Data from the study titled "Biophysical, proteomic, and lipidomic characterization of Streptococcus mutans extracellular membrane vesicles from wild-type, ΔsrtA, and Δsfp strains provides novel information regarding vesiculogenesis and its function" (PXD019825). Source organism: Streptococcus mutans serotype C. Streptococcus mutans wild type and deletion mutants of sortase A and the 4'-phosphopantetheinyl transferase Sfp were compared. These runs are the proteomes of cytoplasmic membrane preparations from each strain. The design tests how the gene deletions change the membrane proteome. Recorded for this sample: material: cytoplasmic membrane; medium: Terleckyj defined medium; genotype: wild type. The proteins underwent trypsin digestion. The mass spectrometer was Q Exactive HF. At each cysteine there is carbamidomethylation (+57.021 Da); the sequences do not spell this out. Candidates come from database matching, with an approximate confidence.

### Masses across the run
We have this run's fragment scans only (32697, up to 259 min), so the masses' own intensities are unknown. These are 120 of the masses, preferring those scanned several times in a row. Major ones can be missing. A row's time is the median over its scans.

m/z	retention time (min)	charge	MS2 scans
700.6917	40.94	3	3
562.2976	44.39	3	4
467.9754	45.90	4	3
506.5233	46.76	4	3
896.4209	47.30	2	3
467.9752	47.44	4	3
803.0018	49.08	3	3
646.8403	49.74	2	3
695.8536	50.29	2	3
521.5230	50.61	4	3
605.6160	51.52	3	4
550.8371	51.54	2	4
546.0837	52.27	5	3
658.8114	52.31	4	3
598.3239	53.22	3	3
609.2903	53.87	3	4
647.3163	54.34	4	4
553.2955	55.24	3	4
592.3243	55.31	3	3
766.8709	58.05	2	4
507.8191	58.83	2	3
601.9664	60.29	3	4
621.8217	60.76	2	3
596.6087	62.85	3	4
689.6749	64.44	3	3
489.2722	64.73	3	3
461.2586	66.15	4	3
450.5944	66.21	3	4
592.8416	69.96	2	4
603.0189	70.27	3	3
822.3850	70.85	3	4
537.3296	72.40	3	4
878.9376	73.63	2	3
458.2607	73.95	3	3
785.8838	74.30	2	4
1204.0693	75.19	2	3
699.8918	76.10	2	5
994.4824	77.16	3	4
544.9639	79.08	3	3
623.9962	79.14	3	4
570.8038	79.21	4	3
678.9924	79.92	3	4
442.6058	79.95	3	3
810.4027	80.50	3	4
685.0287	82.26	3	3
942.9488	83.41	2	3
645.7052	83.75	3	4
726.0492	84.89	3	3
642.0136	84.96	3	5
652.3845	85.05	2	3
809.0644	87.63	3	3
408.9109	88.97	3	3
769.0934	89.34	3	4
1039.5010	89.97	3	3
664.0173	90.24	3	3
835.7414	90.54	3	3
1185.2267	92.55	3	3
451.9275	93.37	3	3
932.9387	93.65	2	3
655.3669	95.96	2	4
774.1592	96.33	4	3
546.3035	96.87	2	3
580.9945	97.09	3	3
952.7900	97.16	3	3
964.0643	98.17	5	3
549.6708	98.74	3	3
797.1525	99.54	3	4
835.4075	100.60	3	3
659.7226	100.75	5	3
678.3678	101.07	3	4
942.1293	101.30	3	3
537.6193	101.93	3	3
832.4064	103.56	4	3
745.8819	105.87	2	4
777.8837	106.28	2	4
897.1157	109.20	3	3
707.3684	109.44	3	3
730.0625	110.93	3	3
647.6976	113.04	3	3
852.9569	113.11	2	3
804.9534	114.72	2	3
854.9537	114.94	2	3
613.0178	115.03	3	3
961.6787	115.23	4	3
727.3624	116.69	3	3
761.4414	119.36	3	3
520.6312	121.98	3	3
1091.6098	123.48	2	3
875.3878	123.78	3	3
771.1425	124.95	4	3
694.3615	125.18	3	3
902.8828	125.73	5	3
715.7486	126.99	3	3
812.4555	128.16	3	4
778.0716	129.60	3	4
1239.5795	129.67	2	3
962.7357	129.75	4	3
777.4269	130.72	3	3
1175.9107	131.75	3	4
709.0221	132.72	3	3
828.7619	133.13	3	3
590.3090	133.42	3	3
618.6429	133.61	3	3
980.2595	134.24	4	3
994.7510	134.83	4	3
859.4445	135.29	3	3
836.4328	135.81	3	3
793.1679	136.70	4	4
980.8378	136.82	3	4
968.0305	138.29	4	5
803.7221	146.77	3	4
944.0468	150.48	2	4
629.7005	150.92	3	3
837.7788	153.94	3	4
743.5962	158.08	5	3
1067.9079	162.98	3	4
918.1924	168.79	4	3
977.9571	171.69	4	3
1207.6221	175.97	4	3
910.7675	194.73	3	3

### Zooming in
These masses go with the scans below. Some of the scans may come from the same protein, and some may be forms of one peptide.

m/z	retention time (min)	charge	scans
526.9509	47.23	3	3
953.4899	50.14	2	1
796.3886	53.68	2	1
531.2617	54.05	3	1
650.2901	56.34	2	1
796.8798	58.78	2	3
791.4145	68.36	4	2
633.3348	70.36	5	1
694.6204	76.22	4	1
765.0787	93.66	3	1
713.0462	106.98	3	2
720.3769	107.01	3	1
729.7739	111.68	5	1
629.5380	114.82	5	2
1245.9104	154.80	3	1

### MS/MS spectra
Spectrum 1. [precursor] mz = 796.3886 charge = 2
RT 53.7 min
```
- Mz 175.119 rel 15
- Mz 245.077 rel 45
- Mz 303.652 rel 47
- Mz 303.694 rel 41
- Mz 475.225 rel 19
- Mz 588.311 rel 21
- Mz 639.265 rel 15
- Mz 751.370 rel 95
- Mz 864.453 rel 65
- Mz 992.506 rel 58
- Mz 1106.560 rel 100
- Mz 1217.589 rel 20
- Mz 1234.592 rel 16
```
Plausible peptides:
1. EDLQNGAIYINGER 99%
Ions assigned: 175.12 -> y1+ | 245.08 -> b2+ | 475.23 -> y4+ | 588.31 -> y5+ | 639.27 -> b6-H2O+ | 751.37 -> y6+ | 864.45 -> y7+ | 992.51 -> y9+ | 1106.56 -> y10+ | 1217.59 -> y11-NH3+

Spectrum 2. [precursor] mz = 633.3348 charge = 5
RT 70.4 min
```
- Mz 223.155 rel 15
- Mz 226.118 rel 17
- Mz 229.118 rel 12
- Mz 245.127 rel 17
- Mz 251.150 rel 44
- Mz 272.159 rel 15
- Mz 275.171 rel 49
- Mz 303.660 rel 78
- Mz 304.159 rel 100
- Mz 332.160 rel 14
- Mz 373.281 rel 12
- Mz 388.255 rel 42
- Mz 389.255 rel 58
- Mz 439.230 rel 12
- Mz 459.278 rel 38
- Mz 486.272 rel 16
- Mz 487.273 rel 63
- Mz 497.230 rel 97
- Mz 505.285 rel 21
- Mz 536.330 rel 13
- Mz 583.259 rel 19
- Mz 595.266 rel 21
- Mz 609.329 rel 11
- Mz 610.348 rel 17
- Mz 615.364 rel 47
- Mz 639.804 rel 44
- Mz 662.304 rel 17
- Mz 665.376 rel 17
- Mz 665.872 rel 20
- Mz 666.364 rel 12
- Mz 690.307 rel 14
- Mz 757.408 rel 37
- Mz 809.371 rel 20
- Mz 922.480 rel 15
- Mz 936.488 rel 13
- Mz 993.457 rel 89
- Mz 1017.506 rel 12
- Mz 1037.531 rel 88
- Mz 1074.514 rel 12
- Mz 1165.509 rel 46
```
Plausible peptides:
1. HLQLAGHKPYALVGGATGLIGDPSFKDDER 90%
Ions assigned: 223.16 -> a2+ | 251.15 -> b2+ | 272.16 -> int. TGL | 304.16 -> y2+ | 332.16 -> int. PYA | 497.23 -> y8++ | 583.26 -> y10++ | 639.80 -> y11++ | 662.30 -> y5+ | 665.38 -> b12++ | 665.87 -> b12++ isotope | 690.31 -> int. PSFKDD | 757.41 -> b7+ | 809.37 -> y6+ | 993.46 -> y8+ | 1165.51 -> y10+

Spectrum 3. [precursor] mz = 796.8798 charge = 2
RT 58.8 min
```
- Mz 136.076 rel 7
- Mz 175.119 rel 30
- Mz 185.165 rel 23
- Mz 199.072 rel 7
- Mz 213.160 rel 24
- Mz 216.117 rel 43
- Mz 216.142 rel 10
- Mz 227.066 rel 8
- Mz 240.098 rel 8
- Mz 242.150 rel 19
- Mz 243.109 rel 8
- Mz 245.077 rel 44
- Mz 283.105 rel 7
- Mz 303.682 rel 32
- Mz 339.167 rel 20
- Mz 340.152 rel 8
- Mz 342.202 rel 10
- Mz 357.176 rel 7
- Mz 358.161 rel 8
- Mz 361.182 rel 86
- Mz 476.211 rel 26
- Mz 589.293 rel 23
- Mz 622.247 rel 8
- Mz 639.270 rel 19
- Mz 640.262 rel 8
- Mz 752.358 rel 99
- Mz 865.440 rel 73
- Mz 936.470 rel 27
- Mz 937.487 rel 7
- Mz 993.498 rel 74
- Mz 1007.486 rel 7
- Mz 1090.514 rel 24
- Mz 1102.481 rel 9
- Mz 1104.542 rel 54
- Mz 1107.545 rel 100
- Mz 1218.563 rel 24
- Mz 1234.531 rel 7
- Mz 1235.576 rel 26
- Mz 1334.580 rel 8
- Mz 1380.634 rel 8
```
Against scan 1, this peptide measures about 0.98 Da heavier. The peaks in common include that scan's b2+ and y1+. Moved by the same mass: that scan's y4+ to 476.21, y5+ to 589.29, y6+ to 752.36, y7+ to 865.44, y9+ to 993.50.
Plausible peptides:
1. EDLQNGAIYIN[+0.9840]GER 99%
Ions assigned: 136.08 -> imm. Y | 175.12 -> y1+ | 227.07 -> b2-H2O+ | 242.15 -> int. LQ | 243.11 -> int. QN | 245.08 -> b2+ | 340.15 -> b3-H2O+ | 357.18 -> int. DLQ | 358.16 -> b3+ | 361.18 -> y3+ | 476.21 -> y4+ | 589.29 -> y5+ | 639.27 -> b6-H2O+ | 640.26 -> b6-NH3+ | 752.36 -> y6+ | 865.44 -> y7+ | 936.47 -> y8+ | 993.50 -> y9+ | 1090.51 -> y10-NH3+ | 1107.55 -> y10+ | 1218.56 -> y11-NH3+

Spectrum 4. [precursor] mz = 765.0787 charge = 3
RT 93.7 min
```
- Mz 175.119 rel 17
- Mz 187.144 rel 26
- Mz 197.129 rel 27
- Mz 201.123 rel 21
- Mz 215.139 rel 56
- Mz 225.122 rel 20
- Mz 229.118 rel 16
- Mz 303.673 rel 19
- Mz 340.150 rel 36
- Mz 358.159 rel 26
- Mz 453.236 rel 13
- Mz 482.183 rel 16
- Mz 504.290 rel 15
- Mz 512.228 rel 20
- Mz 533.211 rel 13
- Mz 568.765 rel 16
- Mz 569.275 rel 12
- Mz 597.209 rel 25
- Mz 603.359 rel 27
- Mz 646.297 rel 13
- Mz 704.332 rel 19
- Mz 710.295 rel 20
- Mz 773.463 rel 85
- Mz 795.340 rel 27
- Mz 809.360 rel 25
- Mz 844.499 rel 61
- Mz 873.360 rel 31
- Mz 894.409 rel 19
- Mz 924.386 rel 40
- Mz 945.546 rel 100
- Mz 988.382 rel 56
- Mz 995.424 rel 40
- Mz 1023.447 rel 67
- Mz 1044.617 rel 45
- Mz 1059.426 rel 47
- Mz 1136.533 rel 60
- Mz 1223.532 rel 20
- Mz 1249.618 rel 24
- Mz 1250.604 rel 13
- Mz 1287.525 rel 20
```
Plausible peptides:
1. SNDNHNIVELLVTAGIVNSKR 99%
Ions assigned: 175.12 -> y1+ | 201.12 -> int. VT | 229.12 -> int. VE | 504.29 -> y4+ | 512.23 -> b9++ | 568.77 -> b10++ | 603.36 -> y5+ | 773.46 -> y7+ | 795.34 -> b7+ | 844.50 -> y8+ | 894.41 -> b8+ | 945.55 -> y9+ | 1023.45 -> b9+ | 1044.62 -> y10+ | 1136.53 -> b10+ | 1249.62 -> b11+
Apparently also in the isolation window: EIDLADYLDM[+15.9949]CR, 2+, precursor 765.33. Ions: 358.16 -> b3+ | 482.18 -> y3+ | 597.21 -> y4+ | 710.30 -> y5+ | 873.36 -> y6+ | 988.38 -> y7+ | 1059.43 -> y8+

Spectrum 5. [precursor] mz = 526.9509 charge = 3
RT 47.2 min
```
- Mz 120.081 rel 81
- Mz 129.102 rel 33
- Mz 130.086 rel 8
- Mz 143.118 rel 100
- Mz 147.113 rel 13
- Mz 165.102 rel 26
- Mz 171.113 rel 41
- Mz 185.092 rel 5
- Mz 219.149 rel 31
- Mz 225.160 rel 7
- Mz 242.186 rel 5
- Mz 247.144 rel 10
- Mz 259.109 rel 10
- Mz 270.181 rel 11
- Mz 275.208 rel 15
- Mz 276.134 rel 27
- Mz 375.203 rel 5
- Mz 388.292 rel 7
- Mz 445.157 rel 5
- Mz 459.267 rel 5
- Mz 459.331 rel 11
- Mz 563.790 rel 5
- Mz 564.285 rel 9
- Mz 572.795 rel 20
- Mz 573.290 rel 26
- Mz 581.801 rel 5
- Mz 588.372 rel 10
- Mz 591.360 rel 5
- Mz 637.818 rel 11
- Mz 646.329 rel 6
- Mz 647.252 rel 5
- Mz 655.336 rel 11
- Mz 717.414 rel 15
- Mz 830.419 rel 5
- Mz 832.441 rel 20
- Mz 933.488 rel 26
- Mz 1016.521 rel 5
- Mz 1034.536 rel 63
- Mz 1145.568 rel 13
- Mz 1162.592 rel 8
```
Plausible peptides:
1. GLVFQTTDEEALKK 99%
Ions assigned: 120.08 -> imm. F | 129.10 -> y1-H2O+ | 130.09 -> y1-NH3+ | 143.12 -> a2+ | 147.11 -> y1+ | 171.11 -> b2+ | 219.15 -> int. VF-CO | 242.19 -> a3+ | 247.14 -> int. VF | 270.18 -> b3+ | 275.21 -> y2+ | 276.13 -> int. FQ | 375.20 -> int. VFQ | 388.29 -> y3+ | 445.16 -> int. DEEA | 459.33 -> y4+ | 572.80 -> y10-H2O++ | 573.29 -> y10-NH3++ | 581.80 -> y10++ | 588.37 -> y5+ | 646.33 -> y11-H2O++ | 655.34 -> y11++ | 717.41 -> y6+ | 832.44 -> y7+ | 933.49 -> y8+ | 1016.52 -> y9-H2O+ | 1034.54 -> y9+ | 1145.57 -> y10-NH3+ | 1162.59 -> y10+

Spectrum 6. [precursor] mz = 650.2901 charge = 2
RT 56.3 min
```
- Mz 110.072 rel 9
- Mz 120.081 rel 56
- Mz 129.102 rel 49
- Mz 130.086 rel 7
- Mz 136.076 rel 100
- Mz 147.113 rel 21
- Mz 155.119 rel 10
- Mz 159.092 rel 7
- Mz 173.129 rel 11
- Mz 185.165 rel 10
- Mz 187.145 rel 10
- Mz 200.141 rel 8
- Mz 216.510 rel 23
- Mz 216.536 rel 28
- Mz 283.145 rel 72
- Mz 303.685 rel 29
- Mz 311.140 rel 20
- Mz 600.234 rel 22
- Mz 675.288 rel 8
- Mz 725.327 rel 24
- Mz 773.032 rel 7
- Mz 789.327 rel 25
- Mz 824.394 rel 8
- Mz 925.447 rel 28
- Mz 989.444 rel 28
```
Plausible peptides:
1. YFTVNYM[+15.9949]MSK 60%
2. YFTVNYMM[+15.9949]SK 25%
Ions assigned, taking the likeliest candidate: 120.08 -> imm. F | 129.10 -> y1-H2O+ | 130.09 -> y1-NH3+ | 136.08 -> imm. Y | 147.11 -> y1+ | 283.15 -> a2+ | 311.14 -> b2+ | 675.29 -> y5+ | 725.33 -> y6-CH4SO+ | 789.33 -> y6+ | 824.39 -> y7-CH4SO+ | 925.45 -> y8-CH4SO+ | 989.44 -> y8+

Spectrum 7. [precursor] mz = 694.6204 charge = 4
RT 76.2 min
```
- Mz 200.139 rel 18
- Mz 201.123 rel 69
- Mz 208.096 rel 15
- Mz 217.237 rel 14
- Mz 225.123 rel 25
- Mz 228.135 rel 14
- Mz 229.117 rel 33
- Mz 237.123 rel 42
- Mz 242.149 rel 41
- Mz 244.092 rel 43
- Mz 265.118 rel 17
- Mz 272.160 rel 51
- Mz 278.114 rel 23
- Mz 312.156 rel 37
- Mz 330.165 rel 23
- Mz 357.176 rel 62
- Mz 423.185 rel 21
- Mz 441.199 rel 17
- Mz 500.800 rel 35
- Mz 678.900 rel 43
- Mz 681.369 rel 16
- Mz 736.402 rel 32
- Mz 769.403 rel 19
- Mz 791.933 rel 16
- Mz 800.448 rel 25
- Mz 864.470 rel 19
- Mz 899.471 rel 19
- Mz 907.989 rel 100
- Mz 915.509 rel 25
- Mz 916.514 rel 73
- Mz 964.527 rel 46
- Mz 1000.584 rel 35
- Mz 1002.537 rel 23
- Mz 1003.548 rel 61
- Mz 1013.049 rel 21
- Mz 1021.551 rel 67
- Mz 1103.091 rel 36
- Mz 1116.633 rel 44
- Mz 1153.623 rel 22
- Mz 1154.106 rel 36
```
Plausible peptides:
1. IQDLTYNLSQQDKIDNELTVIRR 99%
Ions assigned: 200.14 -> int. NL-CO | 201.12 -> int. LS | 225.12 -> b2-NH3+ | 228.14 -> int. NL | 229.12 -> int. DL | 237.12 -> int. TY-CO | 242.15 -> b2+ | 244.09 -> int. QD | 265.12 -> int. TY | 278.11 -> int. YN | 312.16 -> int. DLT-H2O | 330.17 -> int. DLT | 357.18 -> b3+ | 500.80 -> y8++ | 678.90 -> y11++ | 681.37 -> y17+++ | 736.40 -> y12++ | 769.40 -> y19+++ | 791.93 -> y13-NH3++ | 800.45 -> y13++ | 864.47 -> y14++ | 899.47 -> y15-NH3++ | 907.99 -> y15++ | 964.53 -> y16++ | 1000.58 -> y8+ | 1013.05 -> y17-NH3++ | 1021.55 -> y17++ | 1103.09 -> y18++

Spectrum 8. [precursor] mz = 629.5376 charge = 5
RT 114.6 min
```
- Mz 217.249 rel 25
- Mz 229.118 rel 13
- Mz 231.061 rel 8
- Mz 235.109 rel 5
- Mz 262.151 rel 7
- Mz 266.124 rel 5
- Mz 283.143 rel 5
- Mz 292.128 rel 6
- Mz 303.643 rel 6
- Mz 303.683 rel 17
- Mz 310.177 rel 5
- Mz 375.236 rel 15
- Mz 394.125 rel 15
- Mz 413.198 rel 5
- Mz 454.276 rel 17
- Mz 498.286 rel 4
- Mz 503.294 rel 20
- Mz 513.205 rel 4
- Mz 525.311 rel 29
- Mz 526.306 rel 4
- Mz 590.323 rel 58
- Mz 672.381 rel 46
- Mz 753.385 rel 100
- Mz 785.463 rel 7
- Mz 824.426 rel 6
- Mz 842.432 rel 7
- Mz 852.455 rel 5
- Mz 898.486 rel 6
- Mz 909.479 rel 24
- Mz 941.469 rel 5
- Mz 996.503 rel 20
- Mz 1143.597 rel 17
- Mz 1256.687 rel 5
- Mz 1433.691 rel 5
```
Plausible peptides:
1. EVVTFVHGQTAYQEAVKITEQLFAGHIK 90%
Ions assigned: 229.12 -> b2+ | 266.12 -> int. AGH | 310.18 -> b3-H2O+ | 454.28 -> y4+ | 525.31 -> y5+ | 672.38 -> y6+ | 785.46 -> y7+ | 1143.60 -> y10+ | 1256.69 -> y11+

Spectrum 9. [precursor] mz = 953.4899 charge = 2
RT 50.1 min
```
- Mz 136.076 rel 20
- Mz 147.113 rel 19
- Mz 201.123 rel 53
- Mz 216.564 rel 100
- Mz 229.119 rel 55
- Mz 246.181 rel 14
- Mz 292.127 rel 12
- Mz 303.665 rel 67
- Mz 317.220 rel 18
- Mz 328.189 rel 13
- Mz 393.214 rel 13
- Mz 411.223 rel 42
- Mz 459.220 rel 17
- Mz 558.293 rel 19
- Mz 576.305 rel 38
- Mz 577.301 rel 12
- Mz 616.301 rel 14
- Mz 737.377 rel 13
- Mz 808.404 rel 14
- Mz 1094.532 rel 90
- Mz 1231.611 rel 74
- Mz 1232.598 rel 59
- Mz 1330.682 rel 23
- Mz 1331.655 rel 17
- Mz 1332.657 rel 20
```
Plausible peptides:
1. EVVTFVHGQTAYQEAVK 99%
Ions assigned: 136.08 -> imm. Y | 147.11 -> y1+ | 201.12 -> a2+ | 229.12 -> b2+ | 246.18 -> y2+ | 292.13 -> int. YQ | 317.22 -> y3+ | 328.19 -> b3+ | 411.22 -> b4-H2O+ | 558.29 -> b5-H2O+ | 576.31 -> b5+ | 616.30 -> y11++ | 737.38 -> y6+ | 808.40 -> y7+ | 1094.53 -> y10+ | 1231.61 -> y11+ | 1330.68 -> y12+ | 1332.66 -> b12+

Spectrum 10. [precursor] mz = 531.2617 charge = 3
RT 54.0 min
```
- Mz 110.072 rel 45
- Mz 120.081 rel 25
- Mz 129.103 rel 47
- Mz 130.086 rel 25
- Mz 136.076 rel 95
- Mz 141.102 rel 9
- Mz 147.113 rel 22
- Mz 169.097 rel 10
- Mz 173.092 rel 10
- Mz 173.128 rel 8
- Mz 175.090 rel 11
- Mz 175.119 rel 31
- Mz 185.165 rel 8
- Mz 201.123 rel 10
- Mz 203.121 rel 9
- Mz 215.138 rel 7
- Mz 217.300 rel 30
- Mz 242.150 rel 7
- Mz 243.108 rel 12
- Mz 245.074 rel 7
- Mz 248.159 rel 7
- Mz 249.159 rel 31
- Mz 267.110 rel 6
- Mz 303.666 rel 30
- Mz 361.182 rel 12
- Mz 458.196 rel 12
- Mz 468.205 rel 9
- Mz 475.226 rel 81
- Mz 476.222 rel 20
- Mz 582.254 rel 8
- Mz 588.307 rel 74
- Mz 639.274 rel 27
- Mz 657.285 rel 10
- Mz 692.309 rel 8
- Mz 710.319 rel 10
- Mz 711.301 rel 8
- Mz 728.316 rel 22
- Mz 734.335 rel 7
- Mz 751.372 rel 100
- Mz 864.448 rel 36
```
Same neutral mass as scan 1, in a different charge state and at about the same time. The peaks in common include that scan's b2+, y1+, y4+, y5+, y6+ and y7+.
Plausible peptides:
1. EDLQNGAIYINGER 99%
Ions assigned: 136.08 -> imm. Y | 175.12 -> y1+ | 242.15 -> int. LQ | 243.11 -> int. QN | 245.07 -> b2+ | 361.18 -> y3+ | 458.20 -> y4-NH3+ | 468.21 -> b4-H2O+ | 475.23 -> y4+ | 582.25 -> b5-H2O+ | 588.31 -> y5+ | 639.27 -> b6-H2O+ | 657.29 -> b6+ | 711.30 -> b7-NH3+ | 728.32 -> b7+ | 751.37 -> y6+ | 864.45 -> y7+

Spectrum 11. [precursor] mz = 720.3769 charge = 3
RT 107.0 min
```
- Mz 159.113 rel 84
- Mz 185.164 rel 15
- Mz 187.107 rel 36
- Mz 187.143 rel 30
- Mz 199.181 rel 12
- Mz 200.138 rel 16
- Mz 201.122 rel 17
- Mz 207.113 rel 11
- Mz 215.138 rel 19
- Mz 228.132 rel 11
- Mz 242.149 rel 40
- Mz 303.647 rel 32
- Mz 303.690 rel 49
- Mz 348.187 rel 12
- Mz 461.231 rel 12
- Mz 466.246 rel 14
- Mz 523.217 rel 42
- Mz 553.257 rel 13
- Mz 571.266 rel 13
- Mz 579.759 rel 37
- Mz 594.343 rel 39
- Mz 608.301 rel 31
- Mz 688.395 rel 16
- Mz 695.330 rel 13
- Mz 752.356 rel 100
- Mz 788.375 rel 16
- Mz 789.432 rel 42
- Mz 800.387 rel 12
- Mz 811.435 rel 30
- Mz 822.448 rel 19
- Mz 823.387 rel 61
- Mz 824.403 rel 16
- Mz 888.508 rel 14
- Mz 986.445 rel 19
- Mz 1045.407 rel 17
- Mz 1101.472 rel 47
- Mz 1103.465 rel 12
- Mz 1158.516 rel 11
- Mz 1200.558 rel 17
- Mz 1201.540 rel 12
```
Plausible peptides:
1. SNDNHNIVELLVTAGIVNSK, carrying a sodium ion in place of a proton (+21.982 Da) at an undetermined site 40%
2. other 60%
Ions assigned: 348.19 -> y3+ | 523.22 -> b9++ | 579.76 -> b10++ | 688.40 -> y7+ | 800.39 -> b15++ | 888.51 -> y9+ | 1158.52 -> b10+

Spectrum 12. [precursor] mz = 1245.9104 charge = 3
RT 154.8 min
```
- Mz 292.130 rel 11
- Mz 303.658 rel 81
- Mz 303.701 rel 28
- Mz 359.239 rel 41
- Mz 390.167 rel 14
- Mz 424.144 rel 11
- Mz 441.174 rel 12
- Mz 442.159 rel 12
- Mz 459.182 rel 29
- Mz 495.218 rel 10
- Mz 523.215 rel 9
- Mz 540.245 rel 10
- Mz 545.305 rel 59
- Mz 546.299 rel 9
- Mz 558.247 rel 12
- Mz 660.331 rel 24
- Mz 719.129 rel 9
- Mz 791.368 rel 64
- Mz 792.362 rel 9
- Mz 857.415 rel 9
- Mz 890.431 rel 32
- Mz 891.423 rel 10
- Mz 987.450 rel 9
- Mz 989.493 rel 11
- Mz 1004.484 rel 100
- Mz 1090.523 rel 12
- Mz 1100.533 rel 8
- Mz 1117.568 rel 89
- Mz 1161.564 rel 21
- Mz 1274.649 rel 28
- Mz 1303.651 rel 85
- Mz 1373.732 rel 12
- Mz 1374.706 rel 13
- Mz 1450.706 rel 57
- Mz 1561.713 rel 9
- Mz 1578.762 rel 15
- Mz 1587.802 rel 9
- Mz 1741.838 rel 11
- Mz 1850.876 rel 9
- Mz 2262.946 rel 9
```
Plausible peptides:
1. SEGNAVWLDADKTSPYEMYQFWLNVMDADAIR 90%
Ions assigned: 292.13 -> int. YQ | 359.24 -> y3+ | 390.17 -> int. PYE | 441.17 -> b5-H2O+ | 442.16 -> b5-NH3+ | 459.18 -> b5+ | 540.25 -> b6-H2O+ | 545.31 -> y5+ | 558.25 -> b6+ | 660.33 -> y6+ | 791.37 -> y7+ | 857.42 -> b8+ | 890.43 -> y8+ | 987.45 -> y9-NH3+ | 1004.48 -> y9+ | 1100.53 -> y10-NH3+ | 1117.57 -> y10+ | 1303.65 -> y11+ | 1450.71 -> y12+ | 1578.76 -> y13+ | 1741.84 -> y14+

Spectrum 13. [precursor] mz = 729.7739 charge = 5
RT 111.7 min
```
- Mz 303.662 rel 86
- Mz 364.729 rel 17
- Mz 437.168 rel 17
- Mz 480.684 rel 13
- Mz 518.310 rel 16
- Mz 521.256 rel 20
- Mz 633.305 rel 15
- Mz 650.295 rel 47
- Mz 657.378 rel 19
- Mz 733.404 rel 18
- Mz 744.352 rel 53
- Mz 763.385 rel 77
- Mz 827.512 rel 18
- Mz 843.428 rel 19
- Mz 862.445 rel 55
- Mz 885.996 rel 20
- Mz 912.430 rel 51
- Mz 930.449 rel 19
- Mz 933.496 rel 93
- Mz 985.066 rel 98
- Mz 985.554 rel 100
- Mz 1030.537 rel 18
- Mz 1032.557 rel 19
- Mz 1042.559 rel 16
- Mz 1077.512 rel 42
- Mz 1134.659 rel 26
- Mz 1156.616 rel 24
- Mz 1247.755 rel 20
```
Plausible peptides:
1. KSLDDGQVSFYTGYDPTADSLHLGHLVPILVMR 90%
Ions assigned: 364.73 -> y6++ | 437.17 -> int. TGYD | 518.31 -> y4+ | 744.35 -> b7+ | 827.51 -> y7+ | 843.43 -> b8+ | 886.00 -> y16++ | 912.43 -> b9-H2O+ | 930.45 -> b9+ | 985.07 -> y18++ | 1042.56 -> y19++ | 1077.51 -> b10+ | 1247.76 -> y11+
Apparently also in the isolation window: IIGIDLGTTNSAVAVLEGTESK, 3+, precursor 730.06. Ions: 521.26 -> y5+ | 650.30 -> y6+ | 763.39 -> y7+ | 862.45 -> y8+ | 1032.56 -> y10+ | 1156.62 -> b12+

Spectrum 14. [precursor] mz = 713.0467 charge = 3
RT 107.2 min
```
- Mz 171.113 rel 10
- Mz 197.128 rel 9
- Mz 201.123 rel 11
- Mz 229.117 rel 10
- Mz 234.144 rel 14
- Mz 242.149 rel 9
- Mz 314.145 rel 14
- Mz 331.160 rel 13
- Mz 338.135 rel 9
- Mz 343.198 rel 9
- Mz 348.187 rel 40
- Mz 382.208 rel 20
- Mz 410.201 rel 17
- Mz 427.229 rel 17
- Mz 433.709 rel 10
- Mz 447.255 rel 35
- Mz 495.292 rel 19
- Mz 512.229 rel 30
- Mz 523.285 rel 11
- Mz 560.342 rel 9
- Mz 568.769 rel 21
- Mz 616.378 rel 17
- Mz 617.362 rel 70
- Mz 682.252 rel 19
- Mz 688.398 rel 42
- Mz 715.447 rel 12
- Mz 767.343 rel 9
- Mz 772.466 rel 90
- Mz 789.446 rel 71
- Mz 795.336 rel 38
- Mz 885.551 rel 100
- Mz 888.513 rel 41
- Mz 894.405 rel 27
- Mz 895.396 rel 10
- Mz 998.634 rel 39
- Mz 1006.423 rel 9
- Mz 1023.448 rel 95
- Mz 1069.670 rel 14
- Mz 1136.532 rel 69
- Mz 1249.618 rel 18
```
Relative to scan 4, this peptide measures about 156.10 Da lighter. Recurring here: scan 4's b7+, b8+, b9+, b9++, b10+, b10++ and b11+. Shifted by that mass: that scan's y4+ to 348.19 (y3+ here), y5+ to 447.26 (y4+ here), y7+ to 617.36 (y6+ here), y8+ to 688.40 (y7+ here), y9+ to 789.45 (y8+ here).
Plausible peptides:
1. SNDNHNIVELLVTAGIVNSK 99%
Ions assigned: 201.12 -> int. VT | 229.12 -> int. VE | 234.14 -> y2+ | 331.16 -> y3-NH3+ | 343.20 -> int. TAGI | 348.19 -> y3+ | 447.26 -> y4+ | 512.23 -> b9++ | 560.34 -> y5+ | 568.77 -> b10++ | 617.36 -> y6+ | 682.25 -> b6+ | 688.40 -> y7+ | 767.34 -> a7+ | 789.45 -> y8+ | 795.34 -> b7+ | 888.51 -> y9+ | 894.41 -> b8+ | 1006.42 -> b9-NH3+ | 1023.45 -> b9+ | 1136.53 -> b10+ | 1249.62 -> b11+
Apparently also in the isolation window: LGANAILGVSIAVAR, 2+, precursor 712.93. Ions: 171.11 -> b2+ | 242.15 -> b3+ | 427.23 -> b5+ | 616.38 -> y6+ | 715.45 -> y7+ | 772.47 -> y8+ | 885.55 -> y9+ | 998.63 -> y10+ | 1069.67 -> y11+

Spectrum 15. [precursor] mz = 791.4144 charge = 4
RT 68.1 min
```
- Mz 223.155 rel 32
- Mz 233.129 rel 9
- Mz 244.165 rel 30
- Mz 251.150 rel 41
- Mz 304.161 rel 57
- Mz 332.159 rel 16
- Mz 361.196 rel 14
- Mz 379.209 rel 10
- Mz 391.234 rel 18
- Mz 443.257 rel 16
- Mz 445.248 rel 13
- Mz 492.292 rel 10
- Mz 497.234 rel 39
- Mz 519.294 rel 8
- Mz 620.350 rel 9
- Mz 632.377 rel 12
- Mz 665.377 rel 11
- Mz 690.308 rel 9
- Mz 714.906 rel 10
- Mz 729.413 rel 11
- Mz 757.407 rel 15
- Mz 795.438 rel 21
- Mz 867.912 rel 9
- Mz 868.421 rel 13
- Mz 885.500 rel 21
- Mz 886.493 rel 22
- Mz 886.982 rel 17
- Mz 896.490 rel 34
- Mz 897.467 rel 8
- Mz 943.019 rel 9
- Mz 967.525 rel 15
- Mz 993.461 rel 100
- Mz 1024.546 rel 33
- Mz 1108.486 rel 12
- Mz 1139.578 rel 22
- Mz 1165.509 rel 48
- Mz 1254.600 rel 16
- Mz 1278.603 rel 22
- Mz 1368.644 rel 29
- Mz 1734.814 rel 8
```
The same neutral mass as scan 2, at another charge, but 2 min earlier. The peaks in common include scan 2's b2+, b7+, b12++, y2+, y8+, y8++ and y10+.
Plausible peptides:
1. HLQLAGHKPYALVGGATGLIGDPSFKDDER 90%
Ions assigned: 223.16 -> a2+ | 251.15 -> b2+ | 304.16 -> y2+ | 332.16 -> int. PYA | 361.20 -> b3-H2O+ | 379.21 -> b3+ | 443.26 -> b8++ | 492.29 -> b4+ | 497.23 -> y8++ | 620.35 -> b6+ | 665.38 -> b12++ | 690.31 -> int. PSFKDD | 714.91 -> b13++ | 729.41 -> a7+ | 757.41 -> b7+ | 867.91 -> y17++ | 868.42 -> y17++ isotope | 885.50 -> b8+ | 886.49 -> b18++ | 943.02 -> b19++ | 993.46 -> y8+ | 1108.49 -> y9+ | 1139.58 -> y22++ | 1165.51 -> y10+ | 1278.60 -> y11+ | 1734.81 -> y17+

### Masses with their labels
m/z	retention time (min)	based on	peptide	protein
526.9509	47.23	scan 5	GLVFQTTDEEALKK	tyrS
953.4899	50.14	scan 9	EVVTFVHGQTAYQEAVK	tyrS
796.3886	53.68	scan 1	EDLQNGAIYINGER	tyrS
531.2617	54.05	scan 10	EDLQNGAIYINGER	tyrS
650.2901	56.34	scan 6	YFTVNYM[+15.9949]MSK (site uncertain)	tyrS
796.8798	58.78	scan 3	EDLQNGAIYIN[+0.9840]GER	tyrS
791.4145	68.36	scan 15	HLQLAGHKPYALVGGATGLIGDPSFKDDER	tyrS
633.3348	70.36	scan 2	HLQLAGHKPYALVGGATGLIGDPSFKDDER	tyrS
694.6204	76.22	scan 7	IQDLTYNLSQQDKIDNELTVIRR	tyrS
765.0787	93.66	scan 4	SNDNHNIVELLVTAGIVNSKR	tyrS
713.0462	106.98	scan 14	SNDNHNIVELLVTAGIVNSK	tyrS
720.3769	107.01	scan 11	SNDNHNIVELLVTAGIVNSK with a sodium ion in place of a proton (+21.982 Da); the site is not settled (only a guess)	tyrS, if the peptide is right
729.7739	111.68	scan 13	KSLDDGQVSFYTGYDPTADSLHLGHLVPILVMR	tyrS
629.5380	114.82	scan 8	EVVTFVHGQTAYQEAVKITEQLFAGHIK	tyrS
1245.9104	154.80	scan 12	SEGNAVWLDADKTSPYEMYQFWLNVMDADAIR	tyrS

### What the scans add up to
- Scans 1, 2, 3, 4, 5, 6, 7, 8, 9, 10, 12, 13, 14 and 15: 11 peptides of Tyrosine--tRNA ligase (tyrS, Q8DS44). These scans cover residues 11-86, 142-151, 233-264, 300-327, 348-368 and 372-408 of its 418 residues. Scan 11 may belong here too.